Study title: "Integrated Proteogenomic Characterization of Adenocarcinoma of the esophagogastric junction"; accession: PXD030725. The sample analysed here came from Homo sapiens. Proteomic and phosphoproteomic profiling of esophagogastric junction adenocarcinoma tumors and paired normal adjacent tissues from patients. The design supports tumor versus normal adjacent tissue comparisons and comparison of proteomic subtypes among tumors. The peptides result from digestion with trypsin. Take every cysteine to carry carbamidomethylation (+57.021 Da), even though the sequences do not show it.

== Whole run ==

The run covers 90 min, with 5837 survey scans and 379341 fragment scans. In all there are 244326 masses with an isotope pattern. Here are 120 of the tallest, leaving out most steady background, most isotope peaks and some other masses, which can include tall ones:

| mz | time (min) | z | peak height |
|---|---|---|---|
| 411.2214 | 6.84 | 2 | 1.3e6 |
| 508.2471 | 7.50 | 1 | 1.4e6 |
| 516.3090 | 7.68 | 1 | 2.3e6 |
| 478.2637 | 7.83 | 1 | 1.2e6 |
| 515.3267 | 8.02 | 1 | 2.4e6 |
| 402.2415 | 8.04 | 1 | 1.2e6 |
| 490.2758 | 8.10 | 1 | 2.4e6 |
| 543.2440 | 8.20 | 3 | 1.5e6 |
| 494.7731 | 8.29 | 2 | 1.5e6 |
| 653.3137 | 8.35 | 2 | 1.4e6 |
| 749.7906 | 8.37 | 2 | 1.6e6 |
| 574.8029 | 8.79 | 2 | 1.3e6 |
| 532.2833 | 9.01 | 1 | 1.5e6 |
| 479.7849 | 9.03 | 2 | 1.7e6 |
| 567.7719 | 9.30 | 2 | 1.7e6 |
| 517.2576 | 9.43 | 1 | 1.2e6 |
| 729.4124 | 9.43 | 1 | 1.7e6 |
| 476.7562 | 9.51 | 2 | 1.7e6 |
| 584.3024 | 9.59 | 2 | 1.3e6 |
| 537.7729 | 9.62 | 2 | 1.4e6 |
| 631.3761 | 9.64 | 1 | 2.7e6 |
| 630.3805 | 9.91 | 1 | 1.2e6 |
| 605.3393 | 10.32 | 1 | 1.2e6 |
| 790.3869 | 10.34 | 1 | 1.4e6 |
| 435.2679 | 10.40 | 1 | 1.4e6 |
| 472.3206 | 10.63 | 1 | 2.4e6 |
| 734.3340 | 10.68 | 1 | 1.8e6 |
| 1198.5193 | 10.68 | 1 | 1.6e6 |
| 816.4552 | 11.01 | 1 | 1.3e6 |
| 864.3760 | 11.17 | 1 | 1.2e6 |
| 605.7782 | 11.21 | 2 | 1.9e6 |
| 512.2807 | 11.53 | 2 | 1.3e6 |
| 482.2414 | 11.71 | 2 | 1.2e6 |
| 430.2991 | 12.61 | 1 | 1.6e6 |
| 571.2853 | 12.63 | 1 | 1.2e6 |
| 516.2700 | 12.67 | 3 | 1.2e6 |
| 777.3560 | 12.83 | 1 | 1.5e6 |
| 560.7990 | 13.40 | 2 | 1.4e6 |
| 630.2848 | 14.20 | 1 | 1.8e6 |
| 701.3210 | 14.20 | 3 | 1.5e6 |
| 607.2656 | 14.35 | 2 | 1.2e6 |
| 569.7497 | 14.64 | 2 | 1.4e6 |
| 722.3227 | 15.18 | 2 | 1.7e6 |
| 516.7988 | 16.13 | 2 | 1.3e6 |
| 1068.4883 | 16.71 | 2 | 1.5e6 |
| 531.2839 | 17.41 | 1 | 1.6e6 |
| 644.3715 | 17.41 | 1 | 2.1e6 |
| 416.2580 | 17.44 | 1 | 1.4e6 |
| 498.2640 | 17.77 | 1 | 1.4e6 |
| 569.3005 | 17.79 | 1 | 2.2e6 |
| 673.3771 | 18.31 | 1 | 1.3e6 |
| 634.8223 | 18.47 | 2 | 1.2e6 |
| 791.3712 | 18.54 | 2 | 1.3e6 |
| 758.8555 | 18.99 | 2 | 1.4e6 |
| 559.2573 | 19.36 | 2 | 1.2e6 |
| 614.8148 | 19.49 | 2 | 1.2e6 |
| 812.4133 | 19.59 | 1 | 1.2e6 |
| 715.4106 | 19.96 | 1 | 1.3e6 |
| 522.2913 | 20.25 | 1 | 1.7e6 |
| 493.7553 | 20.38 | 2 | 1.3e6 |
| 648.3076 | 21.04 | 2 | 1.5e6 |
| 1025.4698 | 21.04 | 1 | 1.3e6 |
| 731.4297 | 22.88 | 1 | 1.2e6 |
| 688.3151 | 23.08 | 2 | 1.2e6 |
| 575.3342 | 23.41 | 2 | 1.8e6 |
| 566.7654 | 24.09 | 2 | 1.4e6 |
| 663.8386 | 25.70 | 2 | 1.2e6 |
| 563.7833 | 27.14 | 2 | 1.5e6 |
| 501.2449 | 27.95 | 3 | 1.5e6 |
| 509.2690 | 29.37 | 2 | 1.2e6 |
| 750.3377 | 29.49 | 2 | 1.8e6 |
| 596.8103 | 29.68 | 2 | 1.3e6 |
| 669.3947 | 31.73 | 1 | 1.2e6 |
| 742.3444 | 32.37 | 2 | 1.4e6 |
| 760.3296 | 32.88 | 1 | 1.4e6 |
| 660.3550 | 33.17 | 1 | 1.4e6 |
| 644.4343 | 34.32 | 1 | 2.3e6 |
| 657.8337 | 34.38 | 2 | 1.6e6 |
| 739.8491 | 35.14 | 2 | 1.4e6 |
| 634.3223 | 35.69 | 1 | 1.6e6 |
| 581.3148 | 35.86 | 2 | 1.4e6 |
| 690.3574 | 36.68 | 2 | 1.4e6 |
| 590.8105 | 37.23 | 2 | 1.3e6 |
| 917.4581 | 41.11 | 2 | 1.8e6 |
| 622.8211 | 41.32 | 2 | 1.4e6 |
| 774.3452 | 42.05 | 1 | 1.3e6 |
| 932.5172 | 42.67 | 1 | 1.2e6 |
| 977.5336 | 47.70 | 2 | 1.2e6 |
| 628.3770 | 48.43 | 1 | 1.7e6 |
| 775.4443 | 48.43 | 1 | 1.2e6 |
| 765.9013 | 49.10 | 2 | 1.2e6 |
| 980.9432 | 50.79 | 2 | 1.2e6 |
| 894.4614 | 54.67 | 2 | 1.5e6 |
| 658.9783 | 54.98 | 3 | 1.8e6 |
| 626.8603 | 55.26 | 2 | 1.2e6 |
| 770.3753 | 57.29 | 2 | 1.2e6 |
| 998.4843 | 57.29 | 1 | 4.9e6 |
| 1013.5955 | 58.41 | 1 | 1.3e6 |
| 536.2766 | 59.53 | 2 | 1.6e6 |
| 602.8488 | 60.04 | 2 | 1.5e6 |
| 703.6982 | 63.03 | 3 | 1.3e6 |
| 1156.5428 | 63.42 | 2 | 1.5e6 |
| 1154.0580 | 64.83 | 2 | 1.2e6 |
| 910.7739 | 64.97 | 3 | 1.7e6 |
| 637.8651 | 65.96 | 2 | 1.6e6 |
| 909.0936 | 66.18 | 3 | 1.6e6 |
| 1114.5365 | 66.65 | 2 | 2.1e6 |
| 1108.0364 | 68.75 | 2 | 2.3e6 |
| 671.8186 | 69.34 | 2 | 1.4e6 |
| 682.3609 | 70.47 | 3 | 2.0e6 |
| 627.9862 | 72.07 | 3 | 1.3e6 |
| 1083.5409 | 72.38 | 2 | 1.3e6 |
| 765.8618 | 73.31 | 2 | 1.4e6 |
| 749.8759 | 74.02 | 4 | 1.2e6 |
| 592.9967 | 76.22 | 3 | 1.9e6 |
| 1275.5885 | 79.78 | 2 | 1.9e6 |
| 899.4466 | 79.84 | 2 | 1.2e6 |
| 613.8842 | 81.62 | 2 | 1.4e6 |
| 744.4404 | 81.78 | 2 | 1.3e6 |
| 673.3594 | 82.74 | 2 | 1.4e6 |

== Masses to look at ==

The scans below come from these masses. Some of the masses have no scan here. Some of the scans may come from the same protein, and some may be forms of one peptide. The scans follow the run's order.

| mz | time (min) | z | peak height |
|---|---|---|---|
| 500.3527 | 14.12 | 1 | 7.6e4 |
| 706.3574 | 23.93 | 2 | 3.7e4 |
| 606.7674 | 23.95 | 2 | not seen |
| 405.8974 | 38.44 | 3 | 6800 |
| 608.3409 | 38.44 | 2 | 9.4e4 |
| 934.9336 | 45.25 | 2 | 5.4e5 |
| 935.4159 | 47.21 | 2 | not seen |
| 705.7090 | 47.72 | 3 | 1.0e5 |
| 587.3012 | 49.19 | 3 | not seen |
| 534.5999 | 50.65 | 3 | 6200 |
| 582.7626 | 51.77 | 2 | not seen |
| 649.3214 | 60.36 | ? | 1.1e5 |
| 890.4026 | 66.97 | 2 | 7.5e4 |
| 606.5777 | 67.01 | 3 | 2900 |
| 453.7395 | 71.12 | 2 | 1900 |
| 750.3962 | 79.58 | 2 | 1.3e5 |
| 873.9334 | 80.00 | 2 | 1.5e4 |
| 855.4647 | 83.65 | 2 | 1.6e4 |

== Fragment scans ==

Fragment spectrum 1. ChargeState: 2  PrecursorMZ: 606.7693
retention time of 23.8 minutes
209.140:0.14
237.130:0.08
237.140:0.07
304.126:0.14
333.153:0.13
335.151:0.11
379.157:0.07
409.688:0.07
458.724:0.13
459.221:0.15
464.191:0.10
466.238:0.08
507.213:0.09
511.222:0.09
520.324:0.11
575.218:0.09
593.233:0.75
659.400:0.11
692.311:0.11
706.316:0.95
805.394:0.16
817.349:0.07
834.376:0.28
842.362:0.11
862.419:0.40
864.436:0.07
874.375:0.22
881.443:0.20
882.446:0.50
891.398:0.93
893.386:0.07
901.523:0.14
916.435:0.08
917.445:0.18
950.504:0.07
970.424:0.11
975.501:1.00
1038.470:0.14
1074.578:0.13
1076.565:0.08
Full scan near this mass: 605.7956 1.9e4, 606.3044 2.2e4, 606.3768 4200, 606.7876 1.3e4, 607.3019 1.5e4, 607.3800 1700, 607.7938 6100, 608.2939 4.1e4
Peaks accounted for: y2+ +CR (335.151), y3+ +E (464.191), y4+ +E (593.233), y5+ +I (706.316), y6+ +Q (834.376), y7+ +G (891.398), y8+ +F (1038.470), b4+ (379.157), b5+ +Q (507.213), y4-H2O+ (575.218), y6-NH3+ (817.349), y7-NH3+ (874.375), y8-NH3++ (511.222), b3-H2O+ (304.126), int. FGQ (333.153)
Possible peptides:
1. SSFGQIEECR [99%]

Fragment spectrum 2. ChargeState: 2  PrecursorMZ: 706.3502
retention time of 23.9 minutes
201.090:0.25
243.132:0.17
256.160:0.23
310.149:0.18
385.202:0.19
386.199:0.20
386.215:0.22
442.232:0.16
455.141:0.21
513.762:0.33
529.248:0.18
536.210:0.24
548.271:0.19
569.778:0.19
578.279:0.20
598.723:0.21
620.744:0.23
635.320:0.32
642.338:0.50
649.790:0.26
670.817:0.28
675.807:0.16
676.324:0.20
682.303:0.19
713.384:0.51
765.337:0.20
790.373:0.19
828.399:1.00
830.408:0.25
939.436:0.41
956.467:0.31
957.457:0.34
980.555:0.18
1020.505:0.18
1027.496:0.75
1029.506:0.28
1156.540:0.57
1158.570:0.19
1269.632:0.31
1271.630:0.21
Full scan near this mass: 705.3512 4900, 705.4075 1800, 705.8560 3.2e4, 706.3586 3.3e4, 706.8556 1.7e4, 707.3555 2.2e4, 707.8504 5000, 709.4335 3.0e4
Peaks accounted for: y4+ (529.248), y5+ +L (642.338), y6+ +A (713.384), y7+ +N[Deamidated] (828.399), y8+ +Q (956.467), y9+ +A (1027.496), y10+ +E (1156.540), y11+ +L (1269.632), y11++ (635.320), b4+ (385.202), b10+ (1020.505), y8-NH3+ (939.436), y10-H2O++ (569.778), b7-NH3+ (682.303), int. LE (243.132), int. LEAQ (442.232)
Possible peptides:
1. AALEAQN[Deamidated]ALHNMK [99%]

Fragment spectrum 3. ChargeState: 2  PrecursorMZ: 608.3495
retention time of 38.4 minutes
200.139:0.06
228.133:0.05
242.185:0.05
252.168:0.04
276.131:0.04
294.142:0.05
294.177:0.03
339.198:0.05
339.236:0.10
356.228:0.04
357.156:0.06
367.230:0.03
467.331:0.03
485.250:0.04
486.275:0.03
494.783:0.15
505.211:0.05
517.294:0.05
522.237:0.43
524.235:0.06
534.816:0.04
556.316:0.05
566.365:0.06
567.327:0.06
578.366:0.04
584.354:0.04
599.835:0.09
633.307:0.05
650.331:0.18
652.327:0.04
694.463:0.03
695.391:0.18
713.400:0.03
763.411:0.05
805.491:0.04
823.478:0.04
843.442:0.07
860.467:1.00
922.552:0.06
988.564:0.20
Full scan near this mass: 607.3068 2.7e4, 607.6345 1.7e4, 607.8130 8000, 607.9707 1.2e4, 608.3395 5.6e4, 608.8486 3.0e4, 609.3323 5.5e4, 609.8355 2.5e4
Peaks accounted for: y2+ +QF (294.142), y4+ +PM (522.237), y5+ +K (650.331), y6+ +I (763.411), y7+ +P (860.467), y8+ +K (988.564), y8++ (494.783), b2+ +NL (228.133), b3+ +K (356.228), b5+ +PI (566.365), b6+ +K (694.463), b8+ +PM (922.552), y2-H2O+ (276.131), y4-NH3+ (505.211), y5-NH3+ (633.307), y7-NH3+ (843.442), y8-NH3++ (486.275), b3-NH3+ (339.198), b9-NH3++ (517.294), a2+ (200.139), precursor-NH3++ (599.835), int. LK (242.185), int. LKP (339.236), int. PMQ (357.156), int. KPIK (467.331), int. KPMQ (485.250), int. PIKPM (567.327), int. PIKPMQ (695.391)
Possible peptides:
1. NLKPIKPMQF [99%]

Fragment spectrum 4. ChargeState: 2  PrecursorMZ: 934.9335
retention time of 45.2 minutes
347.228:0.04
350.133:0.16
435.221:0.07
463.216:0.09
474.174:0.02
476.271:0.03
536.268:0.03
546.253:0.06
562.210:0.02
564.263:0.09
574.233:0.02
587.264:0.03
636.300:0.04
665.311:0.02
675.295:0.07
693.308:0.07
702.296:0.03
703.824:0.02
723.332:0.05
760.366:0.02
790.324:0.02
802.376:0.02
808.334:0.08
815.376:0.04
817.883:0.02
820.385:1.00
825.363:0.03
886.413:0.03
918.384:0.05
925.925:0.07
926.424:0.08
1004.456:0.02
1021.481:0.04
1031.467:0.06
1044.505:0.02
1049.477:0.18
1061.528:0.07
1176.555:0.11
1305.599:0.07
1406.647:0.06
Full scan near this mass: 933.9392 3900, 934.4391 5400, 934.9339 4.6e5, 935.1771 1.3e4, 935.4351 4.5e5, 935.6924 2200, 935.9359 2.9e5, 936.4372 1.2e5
Peaks accounted for: y3+ +SLK (347.228), y4+ +E (476.271), y5+ +C (636.300), y6+ +S (723.332), y7+ +P (820.385), y9+ +QL (1061.528), y10+ +D (1176.555), y11+ +E (1305.599), y12+ +T (1406.647), y12++ (703.824), y13++ +L (760.366), y14++ +D (817.883), b3+ +YAD (350.133), b4+ +L (463.216), b5+ +T (564.263), b6+ +E (693.308), b7+ +D (808.334), b9+ +QL (1049.477), y7-H2O+ (802.376), y9-NH3+ (1044.505), b5-H2O+ (546.253), b6-H2O+ (675.295), b7-H2O+ (790.324), b8-H2O+ (918.384), b9-H2O+ (1031.467), a4+ (435.221), a5+ (536.268), a6+ (665.311), a9+ (1021.481), precursor-H2O++ (925.925), precursor-NH3++ (926.424)
Possible peptides:
1. YADLTEDQLPSCESLK [99%]

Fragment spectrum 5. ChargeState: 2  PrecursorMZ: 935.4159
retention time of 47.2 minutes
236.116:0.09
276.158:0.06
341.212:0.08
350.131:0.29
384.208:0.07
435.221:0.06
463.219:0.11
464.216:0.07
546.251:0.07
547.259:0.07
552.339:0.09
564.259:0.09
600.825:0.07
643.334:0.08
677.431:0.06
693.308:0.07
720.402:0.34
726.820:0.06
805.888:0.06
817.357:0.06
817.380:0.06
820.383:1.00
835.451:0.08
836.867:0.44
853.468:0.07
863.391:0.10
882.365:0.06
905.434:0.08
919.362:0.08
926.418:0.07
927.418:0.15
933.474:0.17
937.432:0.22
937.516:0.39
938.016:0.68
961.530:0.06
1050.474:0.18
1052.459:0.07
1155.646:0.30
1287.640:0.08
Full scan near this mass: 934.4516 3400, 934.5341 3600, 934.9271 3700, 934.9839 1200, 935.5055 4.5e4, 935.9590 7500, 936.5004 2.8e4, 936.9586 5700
Compared with scan 4, the neutral mass is about 0.96 Da heavier. Shared peaks include scan 4's b3+, b4+, b5+, b6+ and y7+.
Peaks accounted for: y7+ (820.383), y8+ +L (933.474), b3+ +YAD (350.131), b4+ +L (463.219), b5+ +T (564.259), b6+ +E (693.308), b9+ +DQ[Deamidated]L (1050.474), b5-H2O+ (546.251), b8-H2O+ (919.362), a4+ (435.221), precursor-H2O++ (926.418)
Possible peptides:
1. YADLTEDQ[Deamidated]LPSCESLK [65%]
2. YADLTEDQLPSCESLK selected as M+1 [10%]
3. anything else [25%]

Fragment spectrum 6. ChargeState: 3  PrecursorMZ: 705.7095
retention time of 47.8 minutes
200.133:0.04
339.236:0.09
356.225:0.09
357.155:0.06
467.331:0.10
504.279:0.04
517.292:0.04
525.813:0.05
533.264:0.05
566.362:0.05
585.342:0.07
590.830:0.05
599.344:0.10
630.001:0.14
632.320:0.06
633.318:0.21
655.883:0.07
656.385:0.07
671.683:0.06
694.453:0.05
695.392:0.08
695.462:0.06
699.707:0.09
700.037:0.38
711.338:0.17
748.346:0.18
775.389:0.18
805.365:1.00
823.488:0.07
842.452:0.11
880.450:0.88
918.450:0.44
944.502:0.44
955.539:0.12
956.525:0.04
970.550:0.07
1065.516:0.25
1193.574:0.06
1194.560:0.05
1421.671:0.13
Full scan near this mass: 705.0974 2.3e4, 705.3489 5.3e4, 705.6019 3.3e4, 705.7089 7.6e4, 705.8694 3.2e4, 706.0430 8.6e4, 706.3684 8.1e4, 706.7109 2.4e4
Compared with scan 3, this peptide measures about 899.42 Da heavier. Recurring here: that scan's b3+, b5+ and b6+. Shifted by that mass, divided by the ion's charge: that scan's y2+ to 1193.574 (y10+ here), y4+ to 1421.671 (y12+ here), y8++ to 944.502 (y16++ here).
Peaks accounted for: y4+ (504.279), y5+ +E (633.318), y6+ +D (748.346), y7+ +G (805.365), y8+ +L (918.450), y9+ +F (1065.516), y9++ (533.264), y10+ +Q (1193.574), y12+ +PM (1421.671), y12++ (711.338), y13++ +K (775.389), y15++ +PI (880.450), y16++ +K (944.502), y16+++ (630.001), b3+ +NLK (356.225), b5+ +PI (566.362), b6+ +K (694.453), b9++ +PMQ (525.813), b10++ +F (599.344), b11++ +L (655.883), b9-NH3++ (517.292), b10-NH3++ (590.830), precursor-H2O+++ (699.707), precursor-NH3+++ (700.037), int. LKP (339.236), int. PMQ (357.155), int. KPIK (467.331), int. PIKPMQ (695.392), b11++ M+1 (656.385)
Possible peptides:
1. NLKPIKPMQFLGDEETVR [99%]

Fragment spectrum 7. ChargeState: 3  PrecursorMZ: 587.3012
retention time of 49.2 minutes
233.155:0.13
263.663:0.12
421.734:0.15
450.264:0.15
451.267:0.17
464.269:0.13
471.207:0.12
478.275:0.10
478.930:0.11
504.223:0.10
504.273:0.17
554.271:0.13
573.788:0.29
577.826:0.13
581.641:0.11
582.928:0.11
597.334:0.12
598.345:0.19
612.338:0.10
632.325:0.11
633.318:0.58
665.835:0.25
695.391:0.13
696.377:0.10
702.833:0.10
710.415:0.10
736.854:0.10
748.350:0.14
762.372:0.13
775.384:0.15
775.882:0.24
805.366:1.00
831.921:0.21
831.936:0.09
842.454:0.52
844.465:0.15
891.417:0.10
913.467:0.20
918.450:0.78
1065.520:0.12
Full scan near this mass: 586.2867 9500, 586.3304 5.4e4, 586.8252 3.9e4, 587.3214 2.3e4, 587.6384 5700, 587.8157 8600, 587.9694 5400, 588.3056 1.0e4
Compared with scan 6, the neutral mass is about 355.22 Da lighter. Shared peaks include scan 6's y4+, y5+, y6+, y7+, y8+, y9+ and y13++. Shifted by that mass, divided by the ion's charge: that scan's b10++ to 421.734 (b7++ here), b11++ to 478.275 (b8++ here).
Peaks accounted for: y4+ (504.273), y5+ +E (633.318), y6+ +D (748.350), y7+ +G (805.366), y8+ +L (918.450), y9+ +F (1065.520), y13++ (775.384), y14++ +I (831.936), b6+ (695.391), b7+ +F (842.454), b7++ (421.734), b8++ +L (478.275), y12-NH3++ (702.833), int. PMQF (504.223), y13++ M+1 (775.882)
Possible peptides:
1. PIKPMQFLGDEETVR [99%]

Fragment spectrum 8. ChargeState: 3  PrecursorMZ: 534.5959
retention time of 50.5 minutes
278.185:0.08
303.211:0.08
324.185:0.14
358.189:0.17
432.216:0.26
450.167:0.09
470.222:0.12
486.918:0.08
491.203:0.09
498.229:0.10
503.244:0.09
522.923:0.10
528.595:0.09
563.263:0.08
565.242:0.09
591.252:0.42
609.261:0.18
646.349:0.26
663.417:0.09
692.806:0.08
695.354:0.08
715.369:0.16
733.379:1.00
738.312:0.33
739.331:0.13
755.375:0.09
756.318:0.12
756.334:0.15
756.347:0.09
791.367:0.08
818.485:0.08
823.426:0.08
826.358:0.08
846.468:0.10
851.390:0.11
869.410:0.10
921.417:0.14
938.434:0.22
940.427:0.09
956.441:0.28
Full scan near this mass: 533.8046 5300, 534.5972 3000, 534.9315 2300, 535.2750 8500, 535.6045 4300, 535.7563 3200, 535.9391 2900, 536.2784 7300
Peaks accounted for: y3+ +EQR (432.216), y5+ +LT (646.349), y6+ +S (733.379), y7+ +L (846.468), b5+ (609.261), b6+ +F (756.334), b7+ +L (869.410), b8+ +S (956.441), y6-H2O+ (715.369), y6-H2O++ (358.189), b5-H2O+ (591.252), b6-H2O+ (738.312), b7-H2O+ (851.390), b8-H2O+ (938.434), precursor-H2O+++ (528.595)
Possible peptides:
1. ENDHLFLSLTEQR [90%]

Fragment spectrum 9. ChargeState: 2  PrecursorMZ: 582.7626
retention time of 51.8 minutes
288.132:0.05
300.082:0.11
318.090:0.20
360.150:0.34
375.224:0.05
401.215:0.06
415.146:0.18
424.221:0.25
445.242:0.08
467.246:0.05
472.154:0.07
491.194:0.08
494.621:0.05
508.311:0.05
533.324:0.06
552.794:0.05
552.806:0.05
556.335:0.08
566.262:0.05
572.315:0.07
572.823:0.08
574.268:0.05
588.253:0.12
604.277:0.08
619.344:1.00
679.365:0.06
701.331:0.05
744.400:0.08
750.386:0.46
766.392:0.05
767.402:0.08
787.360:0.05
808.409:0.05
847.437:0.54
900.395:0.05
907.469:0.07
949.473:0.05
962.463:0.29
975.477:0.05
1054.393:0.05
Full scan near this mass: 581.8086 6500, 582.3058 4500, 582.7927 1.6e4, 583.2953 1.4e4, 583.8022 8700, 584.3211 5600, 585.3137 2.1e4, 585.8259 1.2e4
Peaks accounted for: y3+ +DIK (375.224), y5+ +PF (619.344), y6+ +M (750.386), y7+ +P (847.437), y7++ (424.221), y8+ +D (962.463), b3+ +SDD (318.090), b4+ +P (415.146), b3-H2O+ (300.082), int. MPFD (491.194), int. PMPFDI (701.331)
Possible peptides:
1. SDDPMPFDIK [99%]

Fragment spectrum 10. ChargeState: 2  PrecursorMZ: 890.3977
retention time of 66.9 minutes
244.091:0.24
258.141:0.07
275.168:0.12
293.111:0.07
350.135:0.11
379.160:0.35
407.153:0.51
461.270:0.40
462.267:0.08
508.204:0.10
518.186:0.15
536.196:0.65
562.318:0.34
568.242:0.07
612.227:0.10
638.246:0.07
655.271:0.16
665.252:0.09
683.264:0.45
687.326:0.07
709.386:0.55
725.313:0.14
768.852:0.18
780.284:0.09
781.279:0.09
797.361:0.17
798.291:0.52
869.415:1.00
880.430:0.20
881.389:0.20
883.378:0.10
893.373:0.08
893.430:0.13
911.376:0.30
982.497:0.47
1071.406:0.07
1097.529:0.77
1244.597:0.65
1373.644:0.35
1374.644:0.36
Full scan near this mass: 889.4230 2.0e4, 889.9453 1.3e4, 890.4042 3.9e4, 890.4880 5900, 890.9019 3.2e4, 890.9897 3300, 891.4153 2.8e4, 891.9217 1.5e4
Peaks accounted for: y2+ +QK (275.168), y4+ +SV (461.270), y5+ +T (562.318), y6+ +F (709.386), y7+ +C (869.415), y8+ +I (982.497), y9+ +D (1097.529), y10+ +F (1244.597), y11+ +E (1373.644), y11++ (687.326), y12++ +Y (768.852), y13++ +G (797.361), b3+ +DAG (244.091), b4+ +Y (407.153), b5+ +E (536.196), b6+ +F (683.264), b7+ +D (798.291), b8+ +I (911.376), b9+ +C (1071.406), y2-NH3+ (258.141), b5-H2O+ (518.186), b6-H2O+ (665.252), b7-H2O+ (780.284), b8-H2O+ (893.373), a4+ (379.160), a5+ (508.204), a6+ (655.271), a8+ (883.378), precursor-H2O++ (881.389), int. YE (293.111), int. GYE (350.135), y11+ M+1 (1374.644)
Possible peptides:
1. DAGYEFDICFTSVQK [99%]

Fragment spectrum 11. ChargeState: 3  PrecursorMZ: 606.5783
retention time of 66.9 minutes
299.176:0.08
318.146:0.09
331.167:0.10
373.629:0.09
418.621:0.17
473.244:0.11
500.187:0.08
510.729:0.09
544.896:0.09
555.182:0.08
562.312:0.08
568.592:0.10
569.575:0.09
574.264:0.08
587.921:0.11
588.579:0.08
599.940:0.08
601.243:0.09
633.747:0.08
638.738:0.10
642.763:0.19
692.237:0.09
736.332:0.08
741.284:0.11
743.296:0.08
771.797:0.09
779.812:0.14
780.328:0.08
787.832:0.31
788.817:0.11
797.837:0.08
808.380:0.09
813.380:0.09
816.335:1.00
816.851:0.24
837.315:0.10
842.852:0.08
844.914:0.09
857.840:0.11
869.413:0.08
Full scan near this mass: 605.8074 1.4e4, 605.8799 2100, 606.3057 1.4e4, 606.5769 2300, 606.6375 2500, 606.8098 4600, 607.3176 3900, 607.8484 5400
Peaks accounted for: y5+ (562.312), y7+ +CF (869.413), y12++ (787.832), y13++ +G (816.335), y14-H2O++ (842.852)
Possible peptides:
1. DAGYEFDICFTSVQK + a calcium ion in place of two protons (+37.947 Da) (site open) [30%]
2. anything else [70%]

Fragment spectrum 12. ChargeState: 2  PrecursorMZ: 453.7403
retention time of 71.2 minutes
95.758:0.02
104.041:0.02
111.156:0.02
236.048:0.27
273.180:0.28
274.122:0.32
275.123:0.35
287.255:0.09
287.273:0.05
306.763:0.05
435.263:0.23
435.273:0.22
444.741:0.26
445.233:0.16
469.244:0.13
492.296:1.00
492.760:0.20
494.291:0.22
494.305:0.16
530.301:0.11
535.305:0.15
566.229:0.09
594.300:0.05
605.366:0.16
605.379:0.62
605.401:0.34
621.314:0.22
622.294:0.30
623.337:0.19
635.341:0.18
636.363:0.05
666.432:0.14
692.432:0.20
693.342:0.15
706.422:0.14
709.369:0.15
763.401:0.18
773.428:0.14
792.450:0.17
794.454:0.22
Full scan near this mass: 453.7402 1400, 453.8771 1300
Peaks accounted for: y3+ +IFR (435.273), y4+ +G (492.296), y5+ +I (605.379), a2+ (274.122), precursor-H2O++ (444.741), precursor-NH3++ (445.233)
Possible peptides:
1. DWIGIFR [55%]
2. anything else [45%]

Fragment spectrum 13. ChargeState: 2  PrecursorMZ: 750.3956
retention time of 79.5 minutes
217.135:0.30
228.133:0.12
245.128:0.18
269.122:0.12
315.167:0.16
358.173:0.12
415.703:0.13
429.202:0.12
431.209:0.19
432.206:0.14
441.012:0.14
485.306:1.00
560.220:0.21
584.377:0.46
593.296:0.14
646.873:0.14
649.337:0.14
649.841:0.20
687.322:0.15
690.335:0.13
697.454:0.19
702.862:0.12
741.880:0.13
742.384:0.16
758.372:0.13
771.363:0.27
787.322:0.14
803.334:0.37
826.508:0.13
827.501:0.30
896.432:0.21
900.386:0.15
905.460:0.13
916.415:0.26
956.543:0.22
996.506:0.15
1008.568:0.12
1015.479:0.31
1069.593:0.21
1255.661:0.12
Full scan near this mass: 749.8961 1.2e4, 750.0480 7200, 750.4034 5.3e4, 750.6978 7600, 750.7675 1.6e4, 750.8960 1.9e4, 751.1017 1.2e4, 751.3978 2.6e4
Peaks accounted for: y4+ (485.306), y5+ +V (584.377), y6+ +I (697.454), y7+ +E (826.508), y9+ +NE (1069.593), y10+ +W (1255.661), b2+ +PF (245.128), b3+ +W (431.209), b6+ +NEE (803.334), b7+ +I (916.415), b8+ +V (1015.479), a2+ (217.135), precursor-NH3++ (741.880), precursor-NH3++ M+1 (742.384)
Possible peptides:
1. PFWNEEIVPQIK [99%]

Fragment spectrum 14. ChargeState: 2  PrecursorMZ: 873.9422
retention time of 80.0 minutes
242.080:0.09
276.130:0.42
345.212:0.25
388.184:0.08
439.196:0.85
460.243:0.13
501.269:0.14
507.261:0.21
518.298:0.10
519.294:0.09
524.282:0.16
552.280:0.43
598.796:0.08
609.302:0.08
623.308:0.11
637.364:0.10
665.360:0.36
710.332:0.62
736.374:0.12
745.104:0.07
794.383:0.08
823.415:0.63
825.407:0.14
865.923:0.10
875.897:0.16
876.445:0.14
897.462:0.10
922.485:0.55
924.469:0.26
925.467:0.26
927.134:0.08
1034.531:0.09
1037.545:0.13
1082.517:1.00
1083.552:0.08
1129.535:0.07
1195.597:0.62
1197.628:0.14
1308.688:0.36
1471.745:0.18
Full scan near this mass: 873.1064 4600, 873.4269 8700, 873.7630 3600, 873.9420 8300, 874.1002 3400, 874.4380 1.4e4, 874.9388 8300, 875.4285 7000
Peaks accounted for: y3+ +PTK (345.212), y4+ +D (460.243), y5+ +Y (623.308), y6+ +S (710.332), y7+ +L (823.415), y8+ +V (922.485), y9+ +C (1082.517), y10+ +L (1195.597), y11+ +L (1308.688), y12+ +Y (1471.745), y12++ (736.374), b2+ +FQ (276.130), b3+ +Y (439.196), b4+ +L (552.280), b5+ +L (665.360), b7+ +CV (924.469), b8+ +L (1037.545), a4+ (524.282), a5+ (637.364), int. QYLL (518.298), b7+ M+1 (925.467)
Possible peptides:
1. FQYLLCVLSYDPTK [99%]

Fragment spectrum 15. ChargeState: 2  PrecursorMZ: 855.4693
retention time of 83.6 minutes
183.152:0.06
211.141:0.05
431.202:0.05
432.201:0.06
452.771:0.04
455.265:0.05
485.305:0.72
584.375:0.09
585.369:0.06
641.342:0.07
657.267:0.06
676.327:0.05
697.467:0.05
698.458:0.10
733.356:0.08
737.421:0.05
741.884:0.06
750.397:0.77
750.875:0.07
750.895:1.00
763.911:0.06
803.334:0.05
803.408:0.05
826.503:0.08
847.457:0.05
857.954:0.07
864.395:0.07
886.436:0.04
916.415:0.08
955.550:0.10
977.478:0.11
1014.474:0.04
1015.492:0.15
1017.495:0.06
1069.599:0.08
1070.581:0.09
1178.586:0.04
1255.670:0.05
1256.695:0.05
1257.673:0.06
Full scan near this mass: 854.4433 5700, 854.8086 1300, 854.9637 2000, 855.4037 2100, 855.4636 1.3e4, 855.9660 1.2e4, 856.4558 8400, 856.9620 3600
Relative to scan 13, the neutral mass is about 210.15 Da heavier. Shared peaks include that scan's y4+, y5+, y6+, y7+, y9+ and y10+. Shifted by that mass: scan 13's b2+ to 455.265 (b4+ here), b3+ to 641.342 (b5+ here).
Peaks accounted for: y4+ (485.305), y5+ +V (584.375), y6+ +I (697.467), y7+ +E (826.503), y8+ +E (955.550), y9+ +N (1069.599), y10+ +W (1255.670), y12++ +PF (750.397), b2+ +[Delta:H(2)C(2)]-AL (211.141), b4+ +PF (455.265), b5+ +W (641.342), y12-NH3++ (741.884), a2+ (183.152), int. PFWNEE (803.334), y12++ M+1 (750.895)
Possible peptides:
1. [Delta:H(2)C(2)]-ALPFWNEEIVPQIK [85%]
2. anything else [15%]

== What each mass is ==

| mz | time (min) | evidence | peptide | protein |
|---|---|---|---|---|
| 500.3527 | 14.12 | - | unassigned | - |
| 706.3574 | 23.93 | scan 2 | AALEAQN[Deamidated]ALHNMK | CELF1 |
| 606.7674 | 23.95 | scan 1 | SSFGQIEECR | CELF1 |
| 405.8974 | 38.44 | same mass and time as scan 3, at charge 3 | NLKPIKPMQF | PGAM1 (or a close relative) |
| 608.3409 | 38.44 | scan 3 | NLKPIKPMQF | PGAM1 (or a close relative) |
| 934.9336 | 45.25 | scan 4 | YADLTEDQLPSCESLK | PGAM1 |
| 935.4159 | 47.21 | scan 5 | YADLTEDQ[Deamidated]LPSCESLK (uncertain) | PGAM1, if the peptide is right |
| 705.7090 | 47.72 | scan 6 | NLKPIKPMQFLGDEETVR | PGAM1 |
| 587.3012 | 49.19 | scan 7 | PIKPMQFLGDEETVR | PGAM1 |
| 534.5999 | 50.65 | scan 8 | ENDHLFLSLTEQR | CALCOCO2 |
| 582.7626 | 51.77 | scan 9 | SDDPMPFDIK | CBR3 |
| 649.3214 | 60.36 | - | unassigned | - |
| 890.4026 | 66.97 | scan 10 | DAGYEFDICFTSVQK | PGAM1 |
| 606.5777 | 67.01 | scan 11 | DAGYEFDICFTSVQK and a calcium ion in place of two protons (+37.947 Da), position not fixed by the fragments (only a guess) | PGAM1, if the peptide is right |
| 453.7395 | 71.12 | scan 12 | DWIGIFR (uncertain) | CALCOCO2, if the peptide is right |
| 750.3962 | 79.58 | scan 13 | PFWNEEIVPQIK | PGAM1 (or a close relative) |
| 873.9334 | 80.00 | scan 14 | FQYLLCVLSYDPTK | TPMT |
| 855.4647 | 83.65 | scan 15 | [Delta:H(2)C(2)]-ALPFWNEEIVPQIK | PGAM1 (or a close relative) |

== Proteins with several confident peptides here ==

- Scans 1 and 2: 2 peptides of CUGBP Elav-like family member 1 (CELF1, Q92879). These scans cover residues 71-83 and 129-138 of its 486 residues.
- Scans 3, 4, 6, 7, 10, 13 and 15: 7 peptides of Phosphoglycerate mutase 1 (PGAM1, P18669). These scans cover residues 47-61, 142-157, 163-176 and 223-240 of its 254 residues. 3 of the peptides could also come from a close relative. Scans 5 and 11 may belong here too.